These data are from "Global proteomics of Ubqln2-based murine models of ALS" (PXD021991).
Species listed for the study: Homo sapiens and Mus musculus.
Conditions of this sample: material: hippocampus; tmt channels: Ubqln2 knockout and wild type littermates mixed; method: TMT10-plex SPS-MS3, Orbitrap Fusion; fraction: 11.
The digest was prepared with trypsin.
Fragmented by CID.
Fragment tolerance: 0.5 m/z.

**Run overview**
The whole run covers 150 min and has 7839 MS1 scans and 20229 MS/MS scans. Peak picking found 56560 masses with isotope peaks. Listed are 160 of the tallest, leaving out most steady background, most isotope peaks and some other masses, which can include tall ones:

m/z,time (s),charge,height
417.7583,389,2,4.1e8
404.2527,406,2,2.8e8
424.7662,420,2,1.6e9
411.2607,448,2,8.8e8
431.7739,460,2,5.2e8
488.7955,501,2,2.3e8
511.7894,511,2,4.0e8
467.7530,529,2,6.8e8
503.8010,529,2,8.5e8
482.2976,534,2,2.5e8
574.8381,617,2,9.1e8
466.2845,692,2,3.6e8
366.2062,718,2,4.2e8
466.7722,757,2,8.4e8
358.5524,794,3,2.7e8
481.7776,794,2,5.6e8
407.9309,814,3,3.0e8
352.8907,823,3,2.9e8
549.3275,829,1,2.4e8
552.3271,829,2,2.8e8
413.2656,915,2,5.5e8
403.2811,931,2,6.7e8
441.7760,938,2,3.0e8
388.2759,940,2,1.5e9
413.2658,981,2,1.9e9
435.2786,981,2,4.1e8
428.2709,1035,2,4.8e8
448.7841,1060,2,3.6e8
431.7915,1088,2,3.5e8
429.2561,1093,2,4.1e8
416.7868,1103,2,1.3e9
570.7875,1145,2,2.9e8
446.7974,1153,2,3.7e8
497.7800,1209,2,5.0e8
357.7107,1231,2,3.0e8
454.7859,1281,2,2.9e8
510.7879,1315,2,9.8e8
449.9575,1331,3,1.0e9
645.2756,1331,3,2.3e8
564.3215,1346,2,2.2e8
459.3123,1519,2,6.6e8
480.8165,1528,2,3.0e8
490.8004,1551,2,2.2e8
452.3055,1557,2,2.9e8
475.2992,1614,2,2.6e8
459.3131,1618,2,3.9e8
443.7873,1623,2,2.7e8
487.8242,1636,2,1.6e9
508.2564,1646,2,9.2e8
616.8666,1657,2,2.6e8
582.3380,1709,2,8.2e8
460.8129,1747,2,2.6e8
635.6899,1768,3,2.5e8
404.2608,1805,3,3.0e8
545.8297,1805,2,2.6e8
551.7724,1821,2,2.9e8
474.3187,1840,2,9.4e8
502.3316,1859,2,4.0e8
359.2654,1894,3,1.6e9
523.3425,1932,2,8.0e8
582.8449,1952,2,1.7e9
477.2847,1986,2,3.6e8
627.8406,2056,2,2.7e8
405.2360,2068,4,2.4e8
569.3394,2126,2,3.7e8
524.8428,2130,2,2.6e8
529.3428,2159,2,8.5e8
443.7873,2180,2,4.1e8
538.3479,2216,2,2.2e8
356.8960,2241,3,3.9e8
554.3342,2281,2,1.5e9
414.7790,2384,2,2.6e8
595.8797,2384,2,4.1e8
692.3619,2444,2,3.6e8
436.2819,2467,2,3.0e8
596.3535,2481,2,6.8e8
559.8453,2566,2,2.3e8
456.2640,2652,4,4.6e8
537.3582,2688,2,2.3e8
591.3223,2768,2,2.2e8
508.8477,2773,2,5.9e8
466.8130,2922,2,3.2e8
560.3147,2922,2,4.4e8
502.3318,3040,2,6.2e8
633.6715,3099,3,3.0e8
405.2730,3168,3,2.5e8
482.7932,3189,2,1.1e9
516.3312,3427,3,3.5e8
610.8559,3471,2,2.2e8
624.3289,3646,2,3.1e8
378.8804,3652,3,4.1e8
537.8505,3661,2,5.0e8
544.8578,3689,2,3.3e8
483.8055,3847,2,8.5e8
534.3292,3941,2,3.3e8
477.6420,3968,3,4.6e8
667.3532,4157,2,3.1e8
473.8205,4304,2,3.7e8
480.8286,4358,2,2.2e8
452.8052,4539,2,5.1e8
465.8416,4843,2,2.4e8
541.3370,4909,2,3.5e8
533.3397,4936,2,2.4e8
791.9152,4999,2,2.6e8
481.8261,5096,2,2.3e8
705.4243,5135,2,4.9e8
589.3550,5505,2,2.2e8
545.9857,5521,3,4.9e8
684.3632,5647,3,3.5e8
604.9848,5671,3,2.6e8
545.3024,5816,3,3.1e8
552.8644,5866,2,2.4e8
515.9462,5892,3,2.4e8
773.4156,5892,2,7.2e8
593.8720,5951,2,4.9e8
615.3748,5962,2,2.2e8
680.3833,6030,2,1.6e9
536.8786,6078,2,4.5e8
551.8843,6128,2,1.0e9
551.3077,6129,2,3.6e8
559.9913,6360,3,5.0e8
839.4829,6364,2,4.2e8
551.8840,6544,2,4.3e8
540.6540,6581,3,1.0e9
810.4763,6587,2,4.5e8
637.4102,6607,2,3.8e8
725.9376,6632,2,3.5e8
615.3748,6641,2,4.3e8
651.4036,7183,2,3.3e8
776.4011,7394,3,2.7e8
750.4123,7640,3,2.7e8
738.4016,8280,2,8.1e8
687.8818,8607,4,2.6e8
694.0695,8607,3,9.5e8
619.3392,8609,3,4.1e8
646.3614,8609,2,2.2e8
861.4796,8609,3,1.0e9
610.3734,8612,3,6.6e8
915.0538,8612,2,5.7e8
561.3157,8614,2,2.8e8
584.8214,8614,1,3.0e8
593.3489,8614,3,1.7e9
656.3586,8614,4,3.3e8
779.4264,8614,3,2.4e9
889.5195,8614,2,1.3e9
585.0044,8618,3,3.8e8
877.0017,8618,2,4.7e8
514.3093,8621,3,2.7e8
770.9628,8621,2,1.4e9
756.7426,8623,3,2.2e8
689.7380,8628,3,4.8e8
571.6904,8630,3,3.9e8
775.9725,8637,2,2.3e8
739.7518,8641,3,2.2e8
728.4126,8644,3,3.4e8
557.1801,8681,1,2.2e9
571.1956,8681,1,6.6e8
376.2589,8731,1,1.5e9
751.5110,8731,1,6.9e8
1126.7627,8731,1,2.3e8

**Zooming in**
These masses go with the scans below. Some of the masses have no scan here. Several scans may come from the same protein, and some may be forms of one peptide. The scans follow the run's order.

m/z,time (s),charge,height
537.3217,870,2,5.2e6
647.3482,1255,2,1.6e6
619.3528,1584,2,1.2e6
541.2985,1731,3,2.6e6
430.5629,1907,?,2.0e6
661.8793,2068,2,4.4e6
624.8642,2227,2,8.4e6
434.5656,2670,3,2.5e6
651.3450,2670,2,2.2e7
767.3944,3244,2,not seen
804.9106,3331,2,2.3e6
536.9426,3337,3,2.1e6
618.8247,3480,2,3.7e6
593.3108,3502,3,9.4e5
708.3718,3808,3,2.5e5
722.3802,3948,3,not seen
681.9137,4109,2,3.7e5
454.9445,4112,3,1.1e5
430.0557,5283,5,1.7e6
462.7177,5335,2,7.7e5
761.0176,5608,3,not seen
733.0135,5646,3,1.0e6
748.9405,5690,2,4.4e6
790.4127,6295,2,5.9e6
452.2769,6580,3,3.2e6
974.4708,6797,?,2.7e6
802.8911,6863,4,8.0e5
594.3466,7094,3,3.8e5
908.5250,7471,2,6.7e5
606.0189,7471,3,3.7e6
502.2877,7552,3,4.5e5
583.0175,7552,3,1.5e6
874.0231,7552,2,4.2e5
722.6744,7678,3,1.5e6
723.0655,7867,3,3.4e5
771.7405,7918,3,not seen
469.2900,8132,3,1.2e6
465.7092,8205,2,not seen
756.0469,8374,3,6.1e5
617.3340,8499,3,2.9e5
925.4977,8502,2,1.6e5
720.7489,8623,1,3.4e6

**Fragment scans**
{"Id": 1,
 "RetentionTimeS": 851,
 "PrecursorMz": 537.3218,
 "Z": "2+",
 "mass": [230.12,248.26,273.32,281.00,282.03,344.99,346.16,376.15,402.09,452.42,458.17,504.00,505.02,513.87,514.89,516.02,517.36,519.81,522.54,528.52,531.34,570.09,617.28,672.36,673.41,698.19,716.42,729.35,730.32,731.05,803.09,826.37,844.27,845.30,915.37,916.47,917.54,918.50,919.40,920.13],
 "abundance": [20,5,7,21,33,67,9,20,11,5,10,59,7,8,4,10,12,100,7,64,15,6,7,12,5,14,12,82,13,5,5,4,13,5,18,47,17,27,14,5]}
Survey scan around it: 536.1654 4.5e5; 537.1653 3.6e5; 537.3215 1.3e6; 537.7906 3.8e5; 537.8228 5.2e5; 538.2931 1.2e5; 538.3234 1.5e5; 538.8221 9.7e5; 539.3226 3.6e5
Fragment matches: 376.15 y1 | 672.36 y5 | 729.35 y6 | 344.99 b1 | 402.09 b2 | 570.09 b4 | 698.19 b6 | 528.52 precursor-H2O²⁺ | 673.41 y5 iso1 | 730.32 y6 iso1
Candidates: {"[+229.1629]-DGAPGAK[+229.1629]": 0.70, "none of these": 0.30}

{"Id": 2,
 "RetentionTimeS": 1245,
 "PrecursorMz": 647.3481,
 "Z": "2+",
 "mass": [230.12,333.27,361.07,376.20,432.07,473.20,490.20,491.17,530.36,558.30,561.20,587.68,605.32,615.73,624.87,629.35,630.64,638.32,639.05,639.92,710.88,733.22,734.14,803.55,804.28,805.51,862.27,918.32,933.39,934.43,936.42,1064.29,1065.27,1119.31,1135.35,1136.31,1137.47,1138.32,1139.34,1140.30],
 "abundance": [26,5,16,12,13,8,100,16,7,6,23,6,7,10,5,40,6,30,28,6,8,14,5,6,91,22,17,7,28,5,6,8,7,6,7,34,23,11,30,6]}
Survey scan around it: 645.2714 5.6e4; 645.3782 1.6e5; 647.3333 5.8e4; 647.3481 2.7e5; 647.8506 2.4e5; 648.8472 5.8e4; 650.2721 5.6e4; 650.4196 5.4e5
Fragment matches: 376.20 y1 | 490.20 y2 | 605.32 y3 | 733.22 y4 | 862.27 y5 | 933.39 y6 | 361.07 b1 | 432.07 b2 | 561.20 b3 | 804.28 b5 | 918.32 b6 | 473.20 y2-NH3 | 638.32 precursor-H2O²⁺ | 639.05 precursor-NH3²⁺ | 491.17 y2 iso1 | 734.14 y4 iso1 | 934.43 y6 iso1
Candidates: {"[+229.1629]-MAEQDNK[+229.1629]": 0.99}

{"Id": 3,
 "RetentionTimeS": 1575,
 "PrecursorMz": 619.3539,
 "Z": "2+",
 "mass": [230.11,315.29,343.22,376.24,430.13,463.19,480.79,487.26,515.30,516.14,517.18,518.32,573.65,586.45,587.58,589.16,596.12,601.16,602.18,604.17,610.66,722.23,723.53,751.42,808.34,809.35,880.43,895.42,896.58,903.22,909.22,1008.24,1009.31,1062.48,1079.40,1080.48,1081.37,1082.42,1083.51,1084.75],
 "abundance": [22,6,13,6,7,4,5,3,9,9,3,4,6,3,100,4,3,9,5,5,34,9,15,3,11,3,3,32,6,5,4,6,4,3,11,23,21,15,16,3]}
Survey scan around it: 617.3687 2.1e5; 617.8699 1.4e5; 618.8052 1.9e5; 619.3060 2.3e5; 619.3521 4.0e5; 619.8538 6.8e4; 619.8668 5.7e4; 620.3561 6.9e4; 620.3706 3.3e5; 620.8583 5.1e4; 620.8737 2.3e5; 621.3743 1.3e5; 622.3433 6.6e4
Fragment matches: 376.24 y1 | 463.19 y2 | 751.42 y4 | 808.34 y5 | 895.42 y6 | 343.22 b1 | 430.13 b2 | 487.26 b3 | 315.29 a1 | 610.66 precursor-H2O²⁺ | 809.35 y5 iso1 | 896.58 y6 iso1
Candidates: {"[+229.1629]-LSGQC[+57.0215]SK[+229.1629]": 0.98}

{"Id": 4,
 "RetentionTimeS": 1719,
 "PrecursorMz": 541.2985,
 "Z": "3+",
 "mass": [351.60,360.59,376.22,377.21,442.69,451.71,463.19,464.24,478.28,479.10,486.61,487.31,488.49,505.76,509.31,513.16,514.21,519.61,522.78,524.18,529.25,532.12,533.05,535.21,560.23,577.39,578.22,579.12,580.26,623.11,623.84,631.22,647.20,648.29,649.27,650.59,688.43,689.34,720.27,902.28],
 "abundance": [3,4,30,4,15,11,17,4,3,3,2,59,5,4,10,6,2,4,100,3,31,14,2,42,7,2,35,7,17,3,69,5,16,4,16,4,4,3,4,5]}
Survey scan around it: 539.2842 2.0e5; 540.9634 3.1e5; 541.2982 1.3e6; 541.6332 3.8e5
Fragment matches: 376.22 y1 | 463.19 y2 | 578.22 y3 | 649.27 y4 | 720.27 y5 | 360.59 y5²⁺ | 647.20 b5 | 902.28 b8 | 451.71 b8²⁺ | 487.31 b9²⁺ | 522.78 b10²⁺ | 580.26 b11²⁺ | 623.84 b12²⁺ | 560.23 y3-H2O | 631.22 y4-H2O | 442.69 b8-H2O²⁺ | 535.21 precursor-H2O³⁺ | 377.21 y1 iso1 | 464.24 y2 iso1 | 579.12 y3 iso1 | 648.29 b5 iso1
Candidates: {"[+229.1629]-STTGAPSAAADSK[+229.1629]": 0.99}

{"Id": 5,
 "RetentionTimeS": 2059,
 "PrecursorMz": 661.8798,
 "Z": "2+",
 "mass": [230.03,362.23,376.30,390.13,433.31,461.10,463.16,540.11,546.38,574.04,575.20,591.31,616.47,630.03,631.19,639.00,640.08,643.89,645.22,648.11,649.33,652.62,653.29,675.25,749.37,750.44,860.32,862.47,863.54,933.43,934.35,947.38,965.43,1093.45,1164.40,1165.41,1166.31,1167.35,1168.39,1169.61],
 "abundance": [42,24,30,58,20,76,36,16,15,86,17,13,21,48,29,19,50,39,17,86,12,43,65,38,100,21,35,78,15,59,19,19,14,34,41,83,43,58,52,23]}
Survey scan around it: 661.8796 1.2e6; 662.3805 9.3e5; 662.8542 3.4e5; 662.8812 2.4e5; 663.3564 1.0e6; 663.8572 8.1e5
Fragment matches: 376.30 y1 | 463.16 y2 | 591.31 y3 | 648.11 y4 | 749.37 y5 | 862.47 y6 | 933.43 y7 | 390.13 b1 | 461.10 b2 | 574.04 b3 | 675.25 b4 | 860.32 b6 | 947.38 b7 | 362.23 a1 | 433.31 a2 | 546.38 a3 | 652.62 precursor-H2O²⁺ | 575.20 b3 iso1 | 750.44 y5 iso1 | 863.54 y6 iso1 | 934.35 y7 iso1
Candidates: {"[+229.1629]-C[+57.0215]ALTGQSK[+229.1629]": 0.99}

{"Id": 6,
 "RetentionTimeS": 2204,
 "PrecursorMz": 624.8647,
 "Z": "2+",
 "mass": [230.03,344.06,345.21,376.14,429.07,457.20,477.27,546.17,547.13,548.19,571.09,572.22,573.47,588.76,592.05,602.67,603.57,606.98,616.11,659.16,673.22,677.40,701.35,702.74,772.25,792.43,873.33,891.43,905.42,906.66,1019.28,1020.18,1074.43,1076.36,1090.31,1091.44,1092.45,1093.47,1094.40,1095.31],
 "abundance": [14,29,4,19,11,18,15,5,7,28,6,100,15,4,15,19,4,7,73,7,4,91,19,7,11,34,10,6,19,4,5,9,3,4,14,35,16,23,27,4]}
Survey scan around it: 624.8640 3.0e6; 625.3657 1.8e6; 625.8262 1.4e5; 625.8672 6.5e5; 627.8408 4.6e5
Fragment matches: 376.14 y1 | 477.27 y2 | 548.19 y3 | 677.40 y4 | 792.43 y5 | 905.42 y6 | 344.06 b1 | 457.20 b2 | 572.22 b3 | 701.35 b4 | 772.25 b5 | 873.33 b6 | 659.16 y4-H2O | 429.07 a2 | 673.22 a4 | 616.11 precursor-H2O²⁺
Candidates: {"[+229.1629]-NIDEATK[+229.1629]": 0.99}

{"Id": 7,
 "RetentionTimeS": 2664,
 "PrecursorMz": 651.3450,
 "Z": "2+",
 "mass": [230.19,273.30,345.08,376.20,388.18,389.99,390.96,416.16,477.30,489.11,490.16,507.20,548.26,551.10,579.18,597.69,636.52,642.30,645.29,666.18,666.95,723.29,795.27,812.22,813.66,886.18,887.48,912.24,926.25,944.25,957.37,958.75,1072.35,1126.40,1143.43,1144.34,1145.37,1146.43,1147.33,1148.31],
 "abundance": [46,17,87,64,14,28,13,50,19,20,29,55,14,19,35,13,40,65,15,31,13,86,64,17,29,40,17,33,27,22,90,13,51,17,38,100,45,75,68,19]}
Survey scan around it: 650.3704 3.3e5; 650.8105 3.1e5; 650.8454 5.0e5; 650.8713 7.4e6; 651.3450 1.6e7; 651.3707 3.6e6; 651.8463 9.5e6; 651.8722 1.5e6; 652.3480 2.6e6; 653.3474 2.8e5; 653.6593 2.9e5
Fragment matches: 376.20 y1 | 507.20 y2 | 723.29 y4 | 886.18 y5 | 957.37 y6 | 345.08 b1 | 416.16 b2 | 579.18 b3 | 666.18 b4 | 795.27 b5 | 926.25 b6 | 489.11 y2-H2O | 490.16 y2-NH3 | 388.18 a2 | 551.10 a3 | 642.30 precursor-H2O²⁺
Candidates: {"[+229.1629]-DAYSEMK[+229.1629]": 0.99}

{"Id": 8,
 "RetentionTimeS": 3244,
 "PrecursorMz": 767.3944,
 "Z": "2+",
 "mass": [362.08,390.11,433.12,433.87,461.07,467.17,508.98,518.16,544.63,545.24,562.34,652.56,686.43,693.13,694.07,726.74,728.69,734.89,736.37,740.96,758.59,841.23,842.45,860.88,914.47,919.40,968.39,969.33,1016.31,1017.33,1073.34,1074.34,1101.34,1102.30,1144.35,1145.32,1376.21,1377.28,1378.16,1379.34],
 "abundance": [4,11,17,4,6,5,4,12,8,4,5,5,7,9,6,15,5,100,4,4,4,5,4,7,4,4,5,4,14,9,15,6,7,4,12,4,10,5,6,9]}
Fragment matches: 562.34 y3 | 693.13 y4 | 919.40 y6 | 1016.31 y7 | 1073.34 y8 | 1144.35 y9 | 390.11 b1 | 461.07 b2 | 518.16 b3 | 841.23 b6 | 1101.34 b8 | 545.24 y3-NH3 | 362.08 a1 | 433.12 y2 or a2 | 1017.33 y7 iso1 | 1074.34 y8 iso1 | 1102.30 b8 iso1 | 1145.32 y9 iso1
Candidates: {"[+229.1629]-C[+57.0215]AGPPEMEGK[+229.1629]": 0.99}

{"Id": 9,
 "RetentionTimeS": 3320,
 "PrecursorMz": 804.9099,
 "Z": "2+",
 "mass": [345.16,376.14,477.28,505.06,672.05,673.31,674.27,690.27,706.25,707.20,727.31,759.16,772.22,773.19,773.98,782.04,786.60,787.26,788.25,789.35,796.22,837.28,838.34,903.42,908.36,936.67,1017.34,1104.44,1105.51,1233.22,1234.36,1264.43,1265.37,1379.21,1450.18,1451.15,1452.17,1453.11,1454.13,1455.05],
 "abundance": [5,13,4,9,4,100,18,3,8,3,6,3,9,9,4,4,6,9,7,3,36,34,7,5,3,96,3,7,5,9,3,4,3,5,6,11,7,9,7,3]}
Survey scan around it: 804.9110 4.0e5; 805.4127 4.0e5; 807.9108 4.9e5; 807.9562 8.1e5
Fragment matches: 376.14 y1 | 673.31 y4 | 772.22 y5 | 903.42 y6 | 1017.34 y7 | 1264.43 y9 | 345.16 b1 | 706.25 b4 | 837.28 b5 | 1233.22 b9 | 477.28 a2 | 908.36 a6 | 505.06 b2 or y2 | 796.22 precursor-H2O²⁺ | 674.27 y4 iso1 | 707.20 b4 iso1 | 838.34 b5 iso1 | 1234.36 b9 iso1 | 1265.37 y9 iso1
Candidates: {"[+229.1629]-DC[+57.0215]SNMVPAEK[+229.1629]": 0.99}

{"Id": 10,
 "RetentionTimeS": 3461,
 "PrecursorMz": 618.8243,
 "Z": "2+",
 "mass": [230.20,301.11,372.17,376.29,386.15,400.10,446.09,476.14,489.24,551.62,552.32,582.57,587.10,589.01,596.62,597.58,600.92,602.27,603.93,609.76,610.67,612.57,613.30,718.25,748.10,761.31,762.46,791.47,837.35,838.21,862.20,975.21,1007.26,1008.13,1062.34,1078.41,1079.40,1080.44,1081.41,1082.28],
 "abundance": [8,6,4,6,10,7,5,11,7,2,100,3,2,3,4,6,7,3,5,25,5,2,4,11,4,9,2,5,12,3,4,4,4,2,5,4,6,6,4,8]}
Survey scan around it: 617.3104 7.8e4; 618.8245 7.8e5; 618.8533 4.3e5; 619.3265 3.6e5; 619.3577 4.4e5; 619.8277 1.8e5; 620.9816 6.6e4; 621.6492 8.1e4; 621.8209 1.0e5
Fragment matches: 476.14 y4 | 791.47 y6 | 446.09 b2 | 761.31 b4 | 862.20 b5 | 975.21 b6 | 1062.34 b7 | 587.10 y5-H2O | 609.76 precursor-H2O²⁺ | 762.46 b4 iso1
Candidates: {"[+229.1629]-SEWETLSR": 0.65, "none of these": 0.35}

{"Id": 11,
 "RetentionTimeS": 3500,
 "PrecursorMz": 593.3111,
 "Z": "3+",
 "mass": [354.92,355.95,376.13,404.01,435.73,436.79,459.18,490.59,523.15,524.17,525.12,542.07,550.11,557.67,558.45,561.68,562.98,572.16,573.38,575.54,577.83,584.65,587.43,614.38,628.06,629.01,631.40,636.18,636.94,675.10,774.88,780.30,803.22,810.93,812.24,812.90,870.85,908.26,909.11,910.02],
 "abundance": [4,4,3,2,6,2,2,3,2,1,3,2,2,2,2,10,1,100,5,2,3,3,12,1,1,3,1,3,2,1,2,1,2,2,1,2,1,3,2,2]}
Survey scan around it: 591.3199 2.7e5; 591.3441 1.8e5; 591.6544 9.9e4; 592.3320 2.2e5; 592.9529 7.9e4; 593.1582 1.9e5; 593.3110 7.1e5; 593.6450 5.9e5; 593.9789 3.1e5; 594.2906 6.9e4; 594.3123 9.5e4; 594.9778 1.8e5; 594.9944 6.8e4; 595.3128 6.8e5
Fragment matches: 376.13 y1 | 523.15 y2 | 636.18 y3 | 435.73 y5²⁺ | 908.26 b6 | 572.16 b8²⁺ | 587.43 precursor-H2O³⁺ | 909.11 b6 iso1
Candidates: {"[+229.1629]-TVSC[+57.0215]AC[+57.0215]PHLM[+15.9949]K[+229.1629]": 0.85, "none of these": 0.15}

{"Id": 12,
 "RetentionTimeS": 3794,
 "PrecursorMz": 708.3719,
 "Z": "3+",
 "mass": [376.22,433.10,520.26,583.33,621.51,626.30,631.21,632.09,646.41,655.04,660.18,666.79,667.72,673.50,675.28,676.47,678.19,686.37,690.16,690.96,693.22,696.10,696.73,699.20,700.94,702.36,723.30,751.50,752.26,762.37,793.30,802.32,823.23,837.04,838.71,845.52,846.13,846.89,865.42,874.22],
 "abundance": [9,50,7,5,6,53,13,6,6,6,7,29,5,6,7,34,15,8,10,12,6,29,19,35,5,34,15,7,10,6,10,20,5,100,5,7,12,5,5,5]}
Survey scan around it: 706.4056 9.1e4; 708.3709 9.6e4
Fragment matches: 376.22 y1 | 433.10 y2 | 520.26 y3 | 678.19 y5 | 696.73 y13²⁺ | 631.21 b11²⁺ | 666.79 b12²⁺ | 723.30 b13²⁺ | 802.32 b15²⁺ | 846.13 b16²⁺ | 660.18 y5-H2O | 793.30 b15-H2O²⁺ | 837.04 b16-H2O²⁺ | 702.36 precursor-H2O³⁺
Candidates: {"[+229.1629]-NDGSQSDTAVGALGTSGK[+229.1629]": 0.90}

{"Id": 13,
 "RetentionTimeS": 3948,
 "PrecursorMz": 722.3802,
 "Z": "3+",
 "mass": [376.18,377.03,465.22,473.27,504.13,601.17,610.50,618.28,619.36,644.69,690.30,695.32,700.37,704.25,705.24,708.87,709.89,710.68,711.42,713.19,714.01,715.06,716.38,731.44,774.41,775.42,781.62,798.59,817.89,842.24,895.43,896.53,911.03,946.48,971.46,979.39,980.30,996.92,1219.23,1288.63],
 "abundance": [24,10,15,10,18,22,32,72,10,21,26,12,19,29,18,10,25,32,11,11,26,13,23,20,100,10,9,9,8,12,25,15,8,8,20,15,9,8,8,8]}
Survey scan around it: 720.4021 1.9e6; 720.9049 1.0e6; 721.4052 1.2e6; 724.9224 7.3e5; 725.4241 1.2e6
Fragment matches: 376.18 y1 | 504.13 y2 | 618.28 y3 | 731.44 y4 | 946.48 y6 | 842.24 b7 | 971.46 b8 | 1219.23 b10 | 610.50 b10²⁺ | 774.41 b13²⁺ | 895.43 b15²⁺ | 644.69 b11-H2O²⁺ | 708.87 b12-H2O²⁺ | 716.38 precursor-H2O³⁺ | 619.36 y3 iso1
Candidates: {"[+229.1629]-GDGAALQEM[+15.9949]TSQINQK[+229.1629]": 0.99}

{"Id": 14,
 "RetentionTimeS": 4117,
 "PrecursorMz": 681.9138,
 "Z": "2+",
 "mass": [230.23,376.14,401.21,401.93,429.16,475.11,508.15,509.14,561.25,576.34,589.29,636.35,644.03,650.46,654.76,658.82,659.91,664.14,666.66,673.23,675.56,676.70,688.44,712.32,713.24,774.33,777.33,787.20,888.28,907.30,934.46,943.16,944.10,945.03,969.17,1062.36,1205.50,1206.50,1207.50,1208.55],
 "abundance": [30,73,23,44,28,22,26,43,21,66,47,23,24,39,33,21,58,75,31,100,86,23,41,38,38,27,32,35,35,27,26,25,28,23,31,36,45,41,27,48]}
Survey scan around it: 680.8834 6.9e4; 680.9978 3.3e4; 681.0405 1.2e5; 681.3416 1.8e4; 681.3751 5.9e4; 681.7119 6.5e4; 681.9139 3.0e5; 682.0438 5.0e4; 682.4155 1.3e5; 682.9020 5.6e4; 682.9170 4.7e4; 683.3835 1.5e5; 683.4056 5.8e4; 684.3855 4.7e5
Fragment matches: 376.14 y1 | 475.11 y2 | 576.34 y3 | 675.56 y4 | 774.33 y5 | 934.46 y6 | 1062.36 y8 | 429.16 b3 | 589.29 b4 | 688.44 b5 | 787.20 b6 | 888.28 b7 | 401.21 a3 | 561.25 a4 | 673.23 precursor-H2O²⁺ | 676.70 y4 iso1
Candidates: {"[+229.1629]-AGAC[+57.0215]VVTVK[+229.1629]": 0.99}

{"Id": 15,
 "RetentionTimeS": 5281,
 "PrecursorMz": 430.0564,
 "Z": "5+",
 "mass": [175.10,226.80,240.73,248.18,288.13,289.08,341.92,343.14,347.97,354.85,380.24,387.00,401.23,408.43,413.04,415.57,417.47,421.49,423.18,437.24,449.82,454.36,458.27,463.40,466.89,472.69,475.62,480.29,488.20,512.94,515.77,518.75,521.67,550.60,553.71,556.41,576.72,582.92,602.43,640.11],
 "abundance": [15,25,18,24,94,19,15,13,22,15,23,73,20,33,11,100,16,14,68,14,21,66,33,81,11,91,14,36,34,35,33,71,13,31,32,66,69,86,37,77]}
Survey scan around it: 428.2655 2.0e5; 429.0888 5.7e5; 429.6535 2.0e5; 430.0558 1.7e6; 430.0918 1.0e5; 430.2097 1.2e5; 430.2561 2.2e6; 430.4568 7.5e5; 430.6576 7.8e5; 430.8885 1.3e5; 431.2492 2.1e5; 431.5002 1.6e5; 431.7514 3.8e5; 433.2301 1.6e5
Fragment matches: no assignments
Candidates: unidentified

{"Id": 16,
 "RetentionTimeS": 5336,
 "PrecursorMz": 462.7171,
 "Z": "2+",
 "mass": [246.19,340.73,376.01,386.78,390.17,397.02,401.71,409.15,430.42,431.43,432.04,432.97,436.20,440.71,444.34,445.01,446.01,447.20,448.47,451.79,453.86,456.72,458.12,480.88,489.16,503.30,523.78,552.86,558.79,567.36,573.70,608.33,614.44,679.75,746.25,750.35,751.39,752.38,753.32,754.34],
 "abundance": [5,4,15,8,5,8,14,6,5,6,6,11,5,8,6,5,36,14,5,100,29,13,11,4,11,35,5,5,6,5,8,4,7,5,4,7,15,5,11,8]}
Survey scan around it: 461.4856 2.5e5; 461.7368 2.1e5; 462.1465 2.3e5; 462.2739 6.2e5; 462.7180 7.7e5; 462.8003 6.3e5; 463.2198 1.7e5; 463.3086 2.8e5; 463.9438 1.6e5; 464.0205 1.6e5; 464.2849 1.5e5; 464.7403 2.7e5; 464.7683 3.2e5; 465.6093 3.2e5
Fragment matches: no assignments
Candidates: no reliable match

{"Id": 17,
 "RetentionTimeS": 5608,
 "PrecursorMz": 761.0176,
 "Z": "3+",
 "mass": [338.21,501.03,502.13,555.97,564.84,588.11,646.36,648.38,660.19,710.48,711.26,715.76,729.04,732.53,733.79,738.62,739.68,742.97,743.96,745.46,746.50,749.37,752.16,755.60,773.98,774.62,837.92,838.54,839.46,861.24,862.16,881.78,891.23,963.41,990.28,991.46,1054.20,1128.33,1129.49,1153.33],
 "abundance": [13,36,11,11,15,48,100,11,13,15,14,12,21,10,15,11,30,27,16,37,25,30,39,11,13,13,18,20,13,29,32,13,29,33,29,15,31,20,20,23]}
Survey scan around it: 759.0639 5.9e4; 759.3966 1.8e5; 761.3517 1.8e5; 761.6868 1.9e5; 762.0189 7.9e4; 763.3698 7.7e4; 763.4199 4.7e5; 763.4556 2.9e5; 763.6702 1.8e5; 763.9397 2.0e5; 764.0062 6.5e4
Fragment matches: 501.03 y3 | 588.11 y4 | 861.24 y6 | 990.28 y7 | 1153.33 y8 | 1128.33 b9 | 564.84 b9²⁺ | 646.36 b10²⁺ | 891.23 b14²⁺ | 1054.20 b16²⁺ | 745.46 b12-H2O²⁺ | 881.78 b14-H2O²⁺ | 963.41 b15-H2O²⁺ | 502.13 y3 iso1 | 991.46 y7 iso1
Candidates: {"[+229.1629]-GLEDNQGGQYESWSYYR": 0.90}

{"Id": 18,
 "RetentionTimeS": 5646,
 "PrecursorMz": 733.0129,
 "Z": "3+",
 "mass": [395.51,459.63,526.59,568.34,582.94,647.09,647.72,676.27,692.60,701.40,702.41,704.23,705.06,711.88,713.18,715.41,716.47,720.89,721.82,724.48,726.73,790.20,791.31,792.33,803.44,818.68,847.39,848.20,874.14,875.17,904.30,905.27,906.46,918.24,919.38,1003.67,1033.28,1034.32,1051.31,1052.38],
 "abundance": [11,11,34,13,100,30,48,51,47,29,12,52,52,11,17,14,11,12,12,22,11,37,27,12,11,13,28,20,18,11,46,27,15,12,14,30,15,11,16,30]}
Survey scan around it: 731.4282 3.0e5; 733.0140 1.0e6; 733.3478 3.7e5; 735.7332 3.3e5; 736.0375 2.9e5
Fragment matches: 790.20 y7 | 847.39 y8 | 904.30 y9 | 1051.31 b8 | 582.94 b9²⁺ | 647.72 b10²⁺ | 704.23 b12²⁺ | 803.44 b14²⁺ | 676.27 b11²⁺ or y6-NH3 | 1033.28 y10 or b8-H2O | 905.27 y9 iso1
Candidates: {"[+229.1629]-AGSC[+57.0215]SDMLLEGGPTC[+57.0215]ASVR": 0.90}

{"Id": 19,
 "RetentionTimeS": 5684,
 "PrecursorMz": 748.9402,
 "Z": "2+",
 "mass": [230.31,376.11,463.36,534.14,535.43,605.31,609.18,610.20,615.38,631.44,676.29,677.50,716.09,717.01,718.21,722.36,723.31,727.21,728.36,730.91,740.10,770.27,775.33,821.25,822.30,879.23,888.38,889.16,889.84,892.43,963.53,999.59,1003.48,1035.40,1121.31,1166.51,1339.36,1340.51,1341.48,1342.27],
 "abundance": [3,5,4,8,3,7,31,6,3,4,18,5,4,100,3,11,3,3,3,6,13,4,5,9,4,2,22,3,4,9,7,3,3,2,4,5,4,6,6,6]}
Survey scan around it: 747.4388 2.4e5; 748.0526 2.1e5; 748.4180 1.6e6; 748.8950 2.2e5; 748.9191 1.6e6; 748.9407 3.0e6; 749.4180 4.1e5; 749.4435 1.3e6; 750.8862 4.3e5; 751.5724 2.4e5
Fragment matches: 376.11 y1 | 463.36 y2 | 534.14 y3 | 605.31 y4 | 676.29 y5 | 775.33 y6 | 888.38 y7 | 1003.48 y8 | 1166.51 y9 | 609.18 b3 | 722.36 b4 | 821.25 b5 | 892.43 b6 | 963.53 b7 | 1121.31 b9 | 740.10 precursor-H2O²⁺ | 610.20 b3 iso1 | 723.31 b4 iso1 | 822.30 b5 iso1
Candidates: {"[+229.1629]-TYDLVAAASK[+229.1629]": 0.99}

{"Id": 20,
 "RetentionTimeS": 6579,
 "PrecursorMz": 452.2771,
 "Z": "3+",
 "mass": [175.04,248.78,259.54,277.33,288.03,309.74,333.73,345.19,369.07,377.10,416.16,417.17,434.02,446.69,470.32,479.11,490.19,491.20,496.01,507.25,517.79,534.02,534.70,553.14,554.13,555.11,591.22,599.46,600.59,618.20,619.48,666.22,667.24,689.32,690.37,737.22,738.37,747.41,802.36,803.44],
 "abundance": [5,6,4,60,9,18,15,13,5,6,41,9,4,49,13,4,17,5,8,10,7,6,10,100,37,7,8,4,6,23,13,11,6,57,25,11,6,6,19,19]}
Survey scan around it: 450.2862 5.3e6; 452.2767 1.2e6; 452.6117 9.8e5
Fragment matches: 175.04 y1 | 288.03 y2 | 416.16 y3 | 553.14 y4 | 277.33 y4²⁺ | 666.22 y5 | 333.73 y5²⁺ | 737.22 y6 | 369.07 y6²⁺ | 377.10 b1 | 490.19 b2 | 618.20 b3 | 309.74 b3²⁺ | 689.32 b4 | 345.19 b4²⁺ | 802.36 b5 | 470.32 b6²⁺ | 534.70 b7²⁺ | 591.22 b8²⁺ | 417.17 y3 iso1 | 491.20 b2 iso1 | 554.13 y4 iso1 | 667.24 y5 iso1 | 690.37 b4 iso1 | 738.37 y6 iso1
Candidates: {"[+229.1629]-FLQAIHQLR": 0.99}

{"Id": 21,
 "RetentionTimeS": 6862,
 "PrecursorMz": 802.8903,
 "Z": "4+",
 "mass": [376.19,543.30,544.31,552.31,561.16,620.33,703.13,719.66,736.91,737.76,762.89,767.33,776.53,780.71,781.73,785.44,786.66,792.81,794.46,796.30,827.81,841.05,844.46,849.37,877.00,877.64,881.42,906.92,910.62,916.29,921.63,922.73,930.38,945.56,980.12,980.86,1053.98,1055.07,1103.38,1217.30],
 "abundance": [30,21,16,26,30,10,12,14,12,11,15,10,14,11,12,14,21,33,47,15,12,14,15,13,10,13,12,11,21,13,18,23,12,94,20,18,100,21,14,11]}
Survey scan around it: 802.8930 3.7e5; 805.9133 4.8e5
Fragment matches: 376.19 y1 | 561.16 y3 | 776.53 y5 | 1103.38 y8 | 552.31 y8²⁺ | 849.37 b15²⁺ | 922.73 b16²⁺ | 980.12 b17²⁺ | 1053.98 b18²⁺ | 1217.30 b21²⁺
Candidates: {"[+229.1629]-MGQAGSTISNSHAQPFDFPDDSQNAK[+229.1629]": 0.90}

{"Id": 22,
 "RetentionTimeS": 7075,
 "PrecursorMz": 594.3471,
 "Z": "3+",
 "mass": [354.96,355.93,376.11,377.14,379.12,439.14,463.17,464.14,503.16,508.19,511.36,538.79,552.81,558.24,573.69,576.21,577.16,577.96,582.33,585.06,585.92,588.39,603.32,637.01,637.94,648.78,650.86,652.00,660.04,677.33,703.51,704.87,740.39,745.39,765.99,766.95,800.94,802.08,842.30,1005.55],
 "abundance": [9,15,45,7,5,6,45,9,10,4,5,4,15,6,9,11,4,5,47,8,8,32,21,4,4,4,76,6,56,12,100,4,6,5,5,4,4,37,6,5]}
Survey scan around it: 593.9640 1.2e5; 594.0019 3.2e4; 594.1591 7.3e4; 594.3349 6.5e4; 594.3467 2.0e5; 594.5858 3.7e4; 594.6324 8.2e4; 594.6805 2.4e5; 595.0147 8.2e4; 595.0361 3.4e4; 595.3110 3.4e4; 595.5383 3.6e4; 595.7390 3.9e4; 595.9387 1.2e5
Fragment matches: 376.11 y1 | 463.17 y2 | 576.21 y3 | 677.33 y4 | 842.30 b6 | 503.16 b7²⁺ | 552.81 b8²⁺ | 660.04 b10²⁺ | 703.51 b11²⁺ | 650.86 b10-H2O²⁺ | 603.32 b9²⁺ or y9-H2O²⁺ | 588.39 precursor-H2O³⁺ | 377.14 y1 iso1 | 464.14 y2 iso1 | 577.16 y3 iso1
Candidates: {"[+229.1629]-VDNGNIYVTLSK[+229.1629]": 0.99}

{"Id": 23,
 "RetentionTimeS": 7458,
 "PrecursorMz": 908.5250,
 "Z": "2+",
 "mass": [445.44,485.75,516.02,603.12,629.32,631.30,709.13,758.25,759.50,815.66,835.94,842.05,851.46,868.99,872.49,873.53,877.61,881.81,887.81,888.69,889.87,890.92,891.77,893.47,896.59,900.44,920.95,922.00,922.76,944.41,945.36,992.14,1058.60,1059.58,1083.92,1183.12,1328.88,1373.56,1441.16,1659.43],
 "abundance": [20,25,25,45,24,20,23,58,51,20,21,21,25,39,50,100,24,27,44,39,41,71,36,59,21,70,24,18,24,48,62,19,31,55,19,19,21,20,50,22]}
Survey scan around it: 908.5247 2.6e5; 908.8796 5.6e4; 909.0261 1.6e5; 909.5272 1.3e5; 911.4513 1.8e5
Fragment matches: 603.12 y3 | 944.41 y6 | 1058.60 y7 | 516.02 b4 | 629.32 b5 | 758.25 b6 | 872.49 b7 | 900.44 precursor-NH3²⁺
Candidates: {"[+229.1629]-SGAALENPMLLNK[+229.1629]": 0.99}

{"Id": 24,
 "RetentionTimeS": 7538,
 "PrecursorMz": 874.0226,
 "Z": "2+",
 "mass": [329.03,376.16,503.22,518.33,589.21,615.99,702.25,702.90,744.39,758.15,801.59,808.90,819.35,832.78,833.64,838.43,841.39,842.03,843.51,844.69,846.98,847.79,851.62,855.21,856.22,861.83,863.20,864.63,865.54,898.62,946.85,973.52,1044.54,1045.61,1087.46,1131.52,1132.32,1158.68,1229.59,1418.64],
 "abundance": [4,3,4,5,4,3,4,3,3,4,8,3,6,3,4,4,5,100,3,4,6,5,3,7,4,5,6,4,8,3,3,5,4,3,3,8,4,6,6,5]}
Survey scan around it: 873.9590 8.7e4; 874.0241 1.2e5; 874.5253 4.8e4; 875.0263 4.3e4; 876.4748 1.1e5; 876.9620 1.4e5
Fragment matches: 376.16 y1 | 518.33 y3 | 589.21 y4 | 702.25 y5 | 801.59 y6 | 973.52 y8 | 1044.54 y9 | 1131.52 y10 | 1418.64 y13 | 329.03 b1 | 503.22 b3 | 1158.68 b10 | 1229.59 b11 | 898.62 y7-H2O
Candidates: {"[+229.1629]-VSSISAGDVIAAAK[+229.1629]": 0.99}

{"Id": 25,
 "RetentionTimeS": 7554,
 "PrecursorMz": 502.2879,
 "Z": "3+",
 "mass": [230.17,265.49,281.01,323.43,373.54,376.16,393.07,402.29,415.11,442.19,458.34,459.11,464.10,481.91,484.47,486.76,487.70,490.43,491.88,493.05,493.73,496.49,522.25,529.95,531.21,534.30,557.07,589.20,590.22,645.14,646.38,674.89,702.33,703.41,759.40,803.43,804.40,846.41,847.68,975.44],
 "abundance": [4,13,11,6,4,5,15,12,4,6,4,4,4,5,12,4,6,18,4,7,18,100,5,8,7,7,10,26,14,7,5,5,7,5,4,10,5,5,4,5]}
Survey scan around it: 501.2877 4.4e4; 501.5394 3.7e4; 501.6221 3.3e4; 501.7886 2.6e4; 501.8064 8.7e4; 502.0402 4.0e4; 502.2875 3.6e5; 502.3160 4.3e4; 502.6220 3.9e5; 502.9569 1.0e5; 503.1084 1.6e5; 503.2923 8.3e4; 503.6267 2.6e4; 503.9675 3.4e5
Fragment matches: 393.07 y3 | 265.49 y4²⁺ | 645.14 y5 | 373.54 y6²⁺ | 803.43 y7 | 402.29 y7²⁺ | 442.19 b2 | 702.33 b4 | 759.40 b5 | 975.44 b7 | 557.07 b8²⁺ | 376.16 y3-NH3 | 589.20 b3 or y10²⁺ | 496.49 precursor-H2O³⁺ | 804.40 y7 iso1
Candidates: {"[+229.1629]-VLFLGTDHFAR": 0.99}

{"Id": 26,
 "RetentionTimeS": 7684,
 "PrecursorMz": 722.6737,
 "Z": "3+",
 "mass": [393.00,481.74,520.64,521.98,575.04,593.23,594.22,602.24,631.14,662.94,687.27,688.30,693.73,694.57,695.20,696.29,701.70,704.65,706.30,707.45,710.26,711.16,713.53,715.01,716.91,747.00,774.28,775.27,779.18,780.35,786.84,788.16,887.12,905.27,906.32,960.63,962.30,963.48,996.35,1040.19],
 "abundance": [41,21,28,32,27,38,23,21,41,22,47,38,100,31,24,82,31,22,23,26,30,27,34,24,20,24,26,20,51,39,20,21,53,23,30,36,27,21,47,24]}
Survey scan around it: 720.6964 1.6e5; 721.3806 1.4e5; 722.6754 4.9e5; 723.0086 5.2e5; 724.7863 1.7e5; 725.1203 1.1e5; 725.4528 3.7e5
Fragment matches: 393.00 y3 | 521.98 y4 | 593.23 y5 | 779.18 y7 | 1040.19 y9 | 520.64 y9²⁺ | 602.24 y10²⁺ | 631.14 y11²⁺ | 696.29 y12²⁺ | 687.27 b4 | 774.28 b5 | 905.27 b6 | 962.30 b7 | 693.73 b10²⁺ | 786.84 b12²⁺ | 887.12 b14²⁺ | 960.63 b15²⁺ | 996.35 b16²⁺ | 575.04 y5-H2O | 963.48 b7 iso1
Candidates: {"[+229.1629]-AC[+57.0215]LISMGYNM[+15.9949]GEAEFAR via the M+1 peak": 0.99}

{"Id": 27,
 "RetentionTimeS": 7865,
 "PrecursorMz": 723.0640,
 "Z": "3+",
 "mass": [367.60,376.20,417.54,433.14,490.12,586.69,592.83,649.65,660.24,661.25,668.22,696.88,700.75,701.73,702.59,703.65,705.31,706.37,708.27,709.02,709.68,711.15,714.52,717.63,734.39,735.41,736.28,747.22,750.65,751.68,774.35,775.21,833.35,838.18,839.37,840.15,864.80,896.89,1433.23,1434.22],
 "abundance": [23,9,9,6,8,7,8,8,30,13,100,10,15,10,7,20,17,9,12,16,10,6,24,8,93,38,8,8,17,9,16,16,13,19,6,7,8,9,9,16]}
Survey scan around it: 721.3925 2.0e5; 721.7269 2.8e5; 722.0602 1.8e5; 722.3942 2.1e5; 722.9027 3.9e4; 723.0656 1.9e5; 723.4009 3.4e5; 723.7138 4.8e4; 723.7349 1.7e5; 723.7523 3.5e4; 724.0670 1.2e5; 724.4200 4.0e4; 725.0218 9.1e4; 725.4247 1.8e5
Fragment matches: 376.20 y1 | 433.14 y2 | 490.12 y3 | 734.39 y5 | 367.60 y5²⁺ | 833.35 y6 | 660.24 b4 | 586.69 b9²⁺ | 668.22 b10²⁺ | 896.89 b15²⁺ | 696.88 y11-H2O²⁺ | 708.27 b11-H2O²⁺ | 661.25 b4 iso1 | 735.41 y5 iso1
Candidates: {"[+229.1629]-TESLPSAQQYVPFGGK[+229.1629]": 0.90}

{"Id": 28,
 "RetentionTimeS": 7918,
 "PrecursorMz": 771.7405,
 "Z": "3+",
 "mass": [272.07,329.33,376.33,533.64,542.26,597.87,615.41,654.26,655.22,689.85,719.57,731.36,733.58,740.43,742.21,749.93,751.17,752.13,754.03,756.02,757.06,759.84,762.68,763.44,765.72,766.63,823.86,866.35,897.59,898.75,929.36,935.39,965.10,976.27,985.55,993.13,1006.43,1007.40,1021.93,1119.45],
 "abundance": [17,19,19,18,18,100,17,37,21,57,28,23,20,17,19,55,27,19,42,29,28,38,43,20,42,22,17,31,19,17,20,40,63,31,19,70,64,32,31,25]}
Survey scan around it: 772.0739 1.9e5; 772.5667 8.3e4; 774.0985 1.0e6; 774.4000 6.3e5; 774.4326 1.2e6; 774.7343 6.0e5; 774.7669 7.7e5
Fragment matches: 272.07 y2 | 935.39 y7 | 1006.43 y8 | 1119.45 y9 | 993.13 y17²⁺ | 329.33 b1 | 929.36 b7 | 533.64 b8²⁺ | 597.87 b9²⁺ | 654.26 b10²⁺ | 689.85 b11²⁺ | 965.10 b15²⁺ | 1021.93 b16²⁺ | 765.72 precursor-H2O³⁺ | 1007.40 y8 iso1
Candidates: {"[+229.1629]-VPGPAYDHQIAYC[+57.0215]NLLPR": 0.99}

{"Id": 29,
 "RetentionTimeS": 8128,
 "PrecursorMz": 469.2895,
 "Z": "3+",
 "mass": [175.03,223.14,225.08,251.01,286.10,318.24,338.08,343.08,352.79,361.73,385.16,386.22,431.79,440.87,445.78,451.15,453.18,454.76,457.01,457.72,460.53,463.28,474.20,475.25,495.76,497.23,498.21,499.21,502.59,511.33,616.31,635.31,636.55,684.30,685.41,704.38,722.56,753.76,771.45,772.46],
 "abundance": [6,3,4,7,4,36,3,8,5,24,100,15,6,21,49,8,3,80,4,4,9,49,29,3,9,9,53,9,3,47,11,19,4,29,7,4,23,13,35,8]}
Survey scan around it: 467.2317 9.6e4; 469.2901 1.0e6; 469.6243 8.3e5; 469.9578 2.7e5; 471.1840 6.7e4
Fragment matches: 175.03 y1 | 385.16 y3 | 498.21 y4 | 635.31 y5 | 318.24 y5²⁺ | 361.73 y6²⁺ | 343.08 b1 | 474.20 b2 | 684.30 b4 | 771.45 b5 | 454.76 b6²⁺ | 511.33 b7²⁺ | 616.31 b9²⁺ | 704.38 y6-H2O | 352.79 y6-H2O²⁺ | 457.72 y8-H2O²⁺ | 445.78 b6-H2O²⁺ | 463.28 precursor-H2O³⁺ | 475.25 b2 iso1 | 499.21 y4 iso1 | 685.41 b4 iso1 | 772.46 b5 iso1
Candidates: {"[+229.1629]-LMPLSHLPLR": 0.99}

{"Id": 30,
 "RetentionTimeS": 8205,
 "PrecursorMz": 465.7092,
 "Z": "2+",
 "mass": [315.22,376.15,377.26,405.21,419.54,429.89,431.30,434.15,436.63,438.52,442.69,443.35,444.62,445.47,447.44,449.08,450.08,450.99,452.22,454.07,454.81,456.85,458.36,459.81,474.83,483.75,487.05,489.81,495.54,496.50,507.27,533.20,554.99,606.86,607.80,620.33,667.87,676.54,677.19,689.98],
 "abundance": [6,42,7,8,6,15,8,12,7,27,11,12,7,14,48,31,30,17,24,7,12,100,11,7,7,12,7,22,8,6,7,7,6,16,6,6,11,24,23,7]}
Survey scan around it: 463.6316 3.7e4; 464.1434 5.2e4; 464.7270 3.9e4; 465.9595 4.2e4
Fragment matches: no assignments
Candidates: none found

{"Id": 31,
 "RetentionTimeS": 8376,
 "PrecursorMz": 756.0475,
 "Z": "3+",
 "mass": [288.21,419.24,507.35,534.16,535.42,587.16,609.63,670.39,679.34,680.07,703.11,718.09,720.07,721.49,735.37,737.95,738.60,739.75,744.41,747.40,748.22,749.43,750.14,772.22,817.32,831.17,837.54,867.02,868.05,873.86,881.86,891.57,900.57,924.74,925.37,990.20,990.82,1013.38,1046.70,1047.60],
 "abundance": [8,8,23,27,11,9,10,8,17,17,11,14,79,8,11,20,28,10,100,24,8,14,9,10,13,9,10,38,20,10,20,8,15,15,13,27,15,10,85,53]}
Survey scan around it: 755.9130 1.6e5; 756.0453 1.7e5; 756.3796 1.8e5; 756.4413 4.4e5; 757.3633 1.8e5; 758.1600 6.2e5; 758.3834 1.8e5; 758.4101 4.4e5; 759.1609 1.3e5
Fragment matches: 288.21 y2 | 419.24 y3 | 534.16 y4 | 891.57 y7 | 900.57 b6 | 817.32 b12²⁺ | 867.02 b13²⁺ | 924.74 b14²⁺ | 990.20 b15²⁺ | 1046.70 b16²⁺ | 679.34 b10-H2O²⁺ | 750.14 precursor-H2O³⁺
Candidates: {"[+229.1629]-VSELNQLC[+57.0215]TTEEVDMIR": 0.90}

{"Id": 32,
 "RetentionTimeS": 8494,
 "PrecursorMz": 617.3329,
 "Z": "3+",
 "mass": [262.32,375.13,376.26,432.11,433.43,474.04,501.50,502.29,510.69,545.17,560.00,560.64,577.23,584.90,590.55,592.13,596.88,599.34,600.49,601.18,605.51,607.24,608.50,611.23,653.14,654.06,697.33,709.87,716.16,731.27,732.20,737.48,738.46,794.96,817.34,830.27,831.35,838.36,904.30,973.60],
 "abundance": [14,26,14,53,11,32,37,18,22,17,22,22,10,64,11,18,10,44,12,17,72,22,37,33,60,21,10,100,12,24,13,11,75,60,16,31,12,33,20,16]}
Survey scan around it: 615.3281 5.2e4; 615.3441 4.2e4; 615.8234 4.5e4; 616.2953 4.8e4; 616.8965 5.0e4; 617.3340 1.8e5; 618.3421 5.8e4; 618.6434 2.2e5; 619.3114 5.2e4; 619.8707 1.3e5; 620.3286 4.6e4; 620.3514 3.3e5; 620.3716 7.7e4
Fragment matches: 375.13 y3 | 432.11 y4 | 545.17 y5 | 731.27 y7 | 830.27 y8 | 510.69 b8²⁺ | 560.64 b9²⁺ | 653.14 b11²⁺ | 709.87 b12²⁺ | 738.46 b13²⁺ | 794.96 b14²⁺ | 838.36 b15²⁺ | 611.23 precursor-H2O³⁺ | 732.20 y7 iso1 | 831.35 y8 iso1
Candidates: {"[+229.1629]-TFPDGSSVVDAIGISR": 0.90}

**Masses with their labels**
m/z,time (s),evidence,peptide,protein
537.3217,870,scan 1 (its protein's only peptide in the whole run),[+229.1629]-DGAPGAK[+229.1629] (uncertain),"Col1a1 (or a close relative), if the peptide is right (rests on one peptide)"
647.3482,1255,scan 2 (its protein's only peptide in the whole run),[+229.1629]-MAEQDNK[+229.1629],Specc1l (rests on one peptide)
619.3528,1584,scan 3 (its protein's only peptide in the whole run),[+229.1629]-LSGQC[+57.0215]SK[+229.1629],Tbc1d1 (rests on one peptide)
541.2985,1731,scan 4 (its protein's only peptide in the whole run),[+229.1629]-STTGAPSAAADSK[+229.1629],Hectd1 (rests on one peptide)
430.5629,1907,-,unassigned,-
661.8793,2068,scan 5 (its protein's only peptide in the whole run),[+229.1629]-C[+57.0215]ALTGQSK[+229.1629],Rab3ip (rests on one peptide)
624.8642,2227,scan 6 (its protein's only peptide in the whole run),[+229.1629]-NIDEATK[+229.1629],Nmt2 (rests on one peptide)
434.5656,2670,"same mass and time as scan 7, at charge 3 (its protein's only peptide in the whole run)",[+229.1629]-DAYSEMK[+229.1629],Tmem35a (rests on one peptide)
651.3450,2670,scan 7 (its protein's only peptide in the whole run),[+229.1629]-DAYSEMK[+229.1629],Tmem35a (rests on one peptide)
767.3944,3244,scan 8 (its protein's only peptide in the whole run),[+229.1629]-C[+57.0215]AGPPEMEGK[+229.1629],Slit1 (rests on one peptide)
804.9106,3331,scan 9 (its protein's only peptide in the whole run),[+229.1629]-DC[+57.0215]SNMVPAEK[+229.1629],Acot11 (rests on one peptide)
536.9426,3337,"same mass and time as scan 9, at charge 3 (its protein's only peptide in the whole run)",[+229.1629]-DC[+57.0215]SNMVPAEK[+229.1629],Acot11 (rests on one peptide)
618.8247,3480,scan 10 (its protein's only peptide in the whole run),[+229.1629]-SEWETLSR (uncertain),"Ccar1, if the peptide is right (rests on one peptide)"
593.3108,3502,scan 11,[+229.1629]-TVSC[+57.0215]AC[+57.0215]PHLM[+15.9949]K[+229.1629],Lrp1
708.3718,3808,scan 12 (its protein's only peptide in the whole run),[+229.1629]-NDGSQSDTAVGALGTSGK[+229.1629],Rims2 (rests on one peptide)
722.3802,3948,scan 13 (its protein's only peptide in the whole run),[+229.1629]-GDGAALQEM[+15.9949]TSQINQK[+229.1629],Tsr2 (rests on one peptide)
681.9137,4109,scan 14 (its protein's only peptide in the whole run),[+229.1629]-AGAC[+57.0215]VVTVK[+229.1629],KLHL5 (rests on one peptide)
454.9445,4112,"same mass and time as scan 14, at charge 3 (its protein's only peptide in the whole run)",[+229.1629]-AGAC[+57.0215]VVTVK[+229.1629],KLHL5 (rests on one peptide)
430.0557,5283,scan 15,unassigned,-
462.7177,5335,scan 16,unassigned,-
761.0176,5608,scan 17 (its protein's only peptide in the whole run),[+229.1629]-GLEDNQGGQYESWSYYR,Dnajc10 (rests on one peptide)
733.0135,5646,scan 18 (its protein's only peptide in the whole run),[+229.1629]-AGSC[+57.0215]SDMLLEGGPTC[+57.0215]ASVR,Trim37 (rests on one peptide)
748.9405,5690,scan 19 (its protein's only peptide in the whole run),[+229.1629]-TYDLVAAASK[+229.1629],Gucy1b1 (rests on one peptide)
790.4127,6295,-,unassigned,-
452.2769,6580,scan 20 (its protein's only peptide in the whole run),[+229.1629]-FLQAIHQLR,Kcnn2 (or a close relative) (rests on one peptide)
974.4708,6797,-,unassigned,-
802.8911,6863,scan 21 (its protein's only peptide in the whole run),[+229.1629]-MGQAGSTISNSHAQPFDFPDDSQNAK[+229.1629],Gja1 (rests on one peptide)
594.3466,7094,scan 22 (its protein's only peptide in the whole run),[+229.1629]-VDNGNIYVTLSK[+229.1629],Rfesd (rests on one peptide)
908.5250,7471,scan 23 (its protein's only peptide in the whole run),[+229.1629]-SGAALENPMLLNK[+229.1629],Atg7 (rests on one peptide)
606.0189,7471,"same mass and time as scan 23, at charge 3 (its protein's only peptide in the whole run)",[+229.1629]-SGAALENPMLLNK[+229.1629],Atg7 (rests on one peptide)
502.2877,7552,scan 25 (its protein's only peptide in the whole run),[+229.1629]-VLFLGTDHFAR,Mtfmt (rests on one peptide)
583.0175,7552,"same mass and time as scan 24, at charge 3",[+229.1629]-VSSISAGDVIAAAK[+229.1629],Dpysl5
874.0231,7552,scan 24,[+229.1629]-VSSISAGDVIAAAK[+229.1629],Dpysl5
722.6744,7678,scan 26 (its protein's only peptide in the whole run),[+229.1629]-AC[+57.0215]LISMGYNM[+15.9949]GEAEFAR via the M+1 peak,Actn1 (rests on one peptide)
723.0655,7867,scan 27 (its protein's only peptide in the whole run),[+229.1629]-TESLPSAQQYVPFGGK[+229.1629],Tiam1 (rests on one peptide)
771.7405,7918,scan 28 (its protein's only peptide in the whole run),[+229.1629]-VPGPAYDHQIAYC[+57.0215]NLLPR,Plxnd1 (rests on one peptide)
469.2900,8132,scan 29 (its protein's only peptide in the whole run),[+229.1629]-LMPLSHLPLR,Tmem178a (rests on one peptide)
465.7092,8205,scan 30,unassigned,-
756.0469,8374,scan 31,[+229.1629]-VSELNQLC[+57.0215]TTEEVDMIR,Dock10
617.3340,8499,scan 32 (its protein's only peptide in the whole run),[+229.1629]-TFPDGSSVVDAIGISR,LONRF2 (rests on one peptide)
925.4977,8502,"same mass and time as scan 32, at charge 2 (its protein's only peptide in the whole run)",[+229.1629]-TFPDGSSVVDAIGISR,LONRF2 (rests on one peptide)
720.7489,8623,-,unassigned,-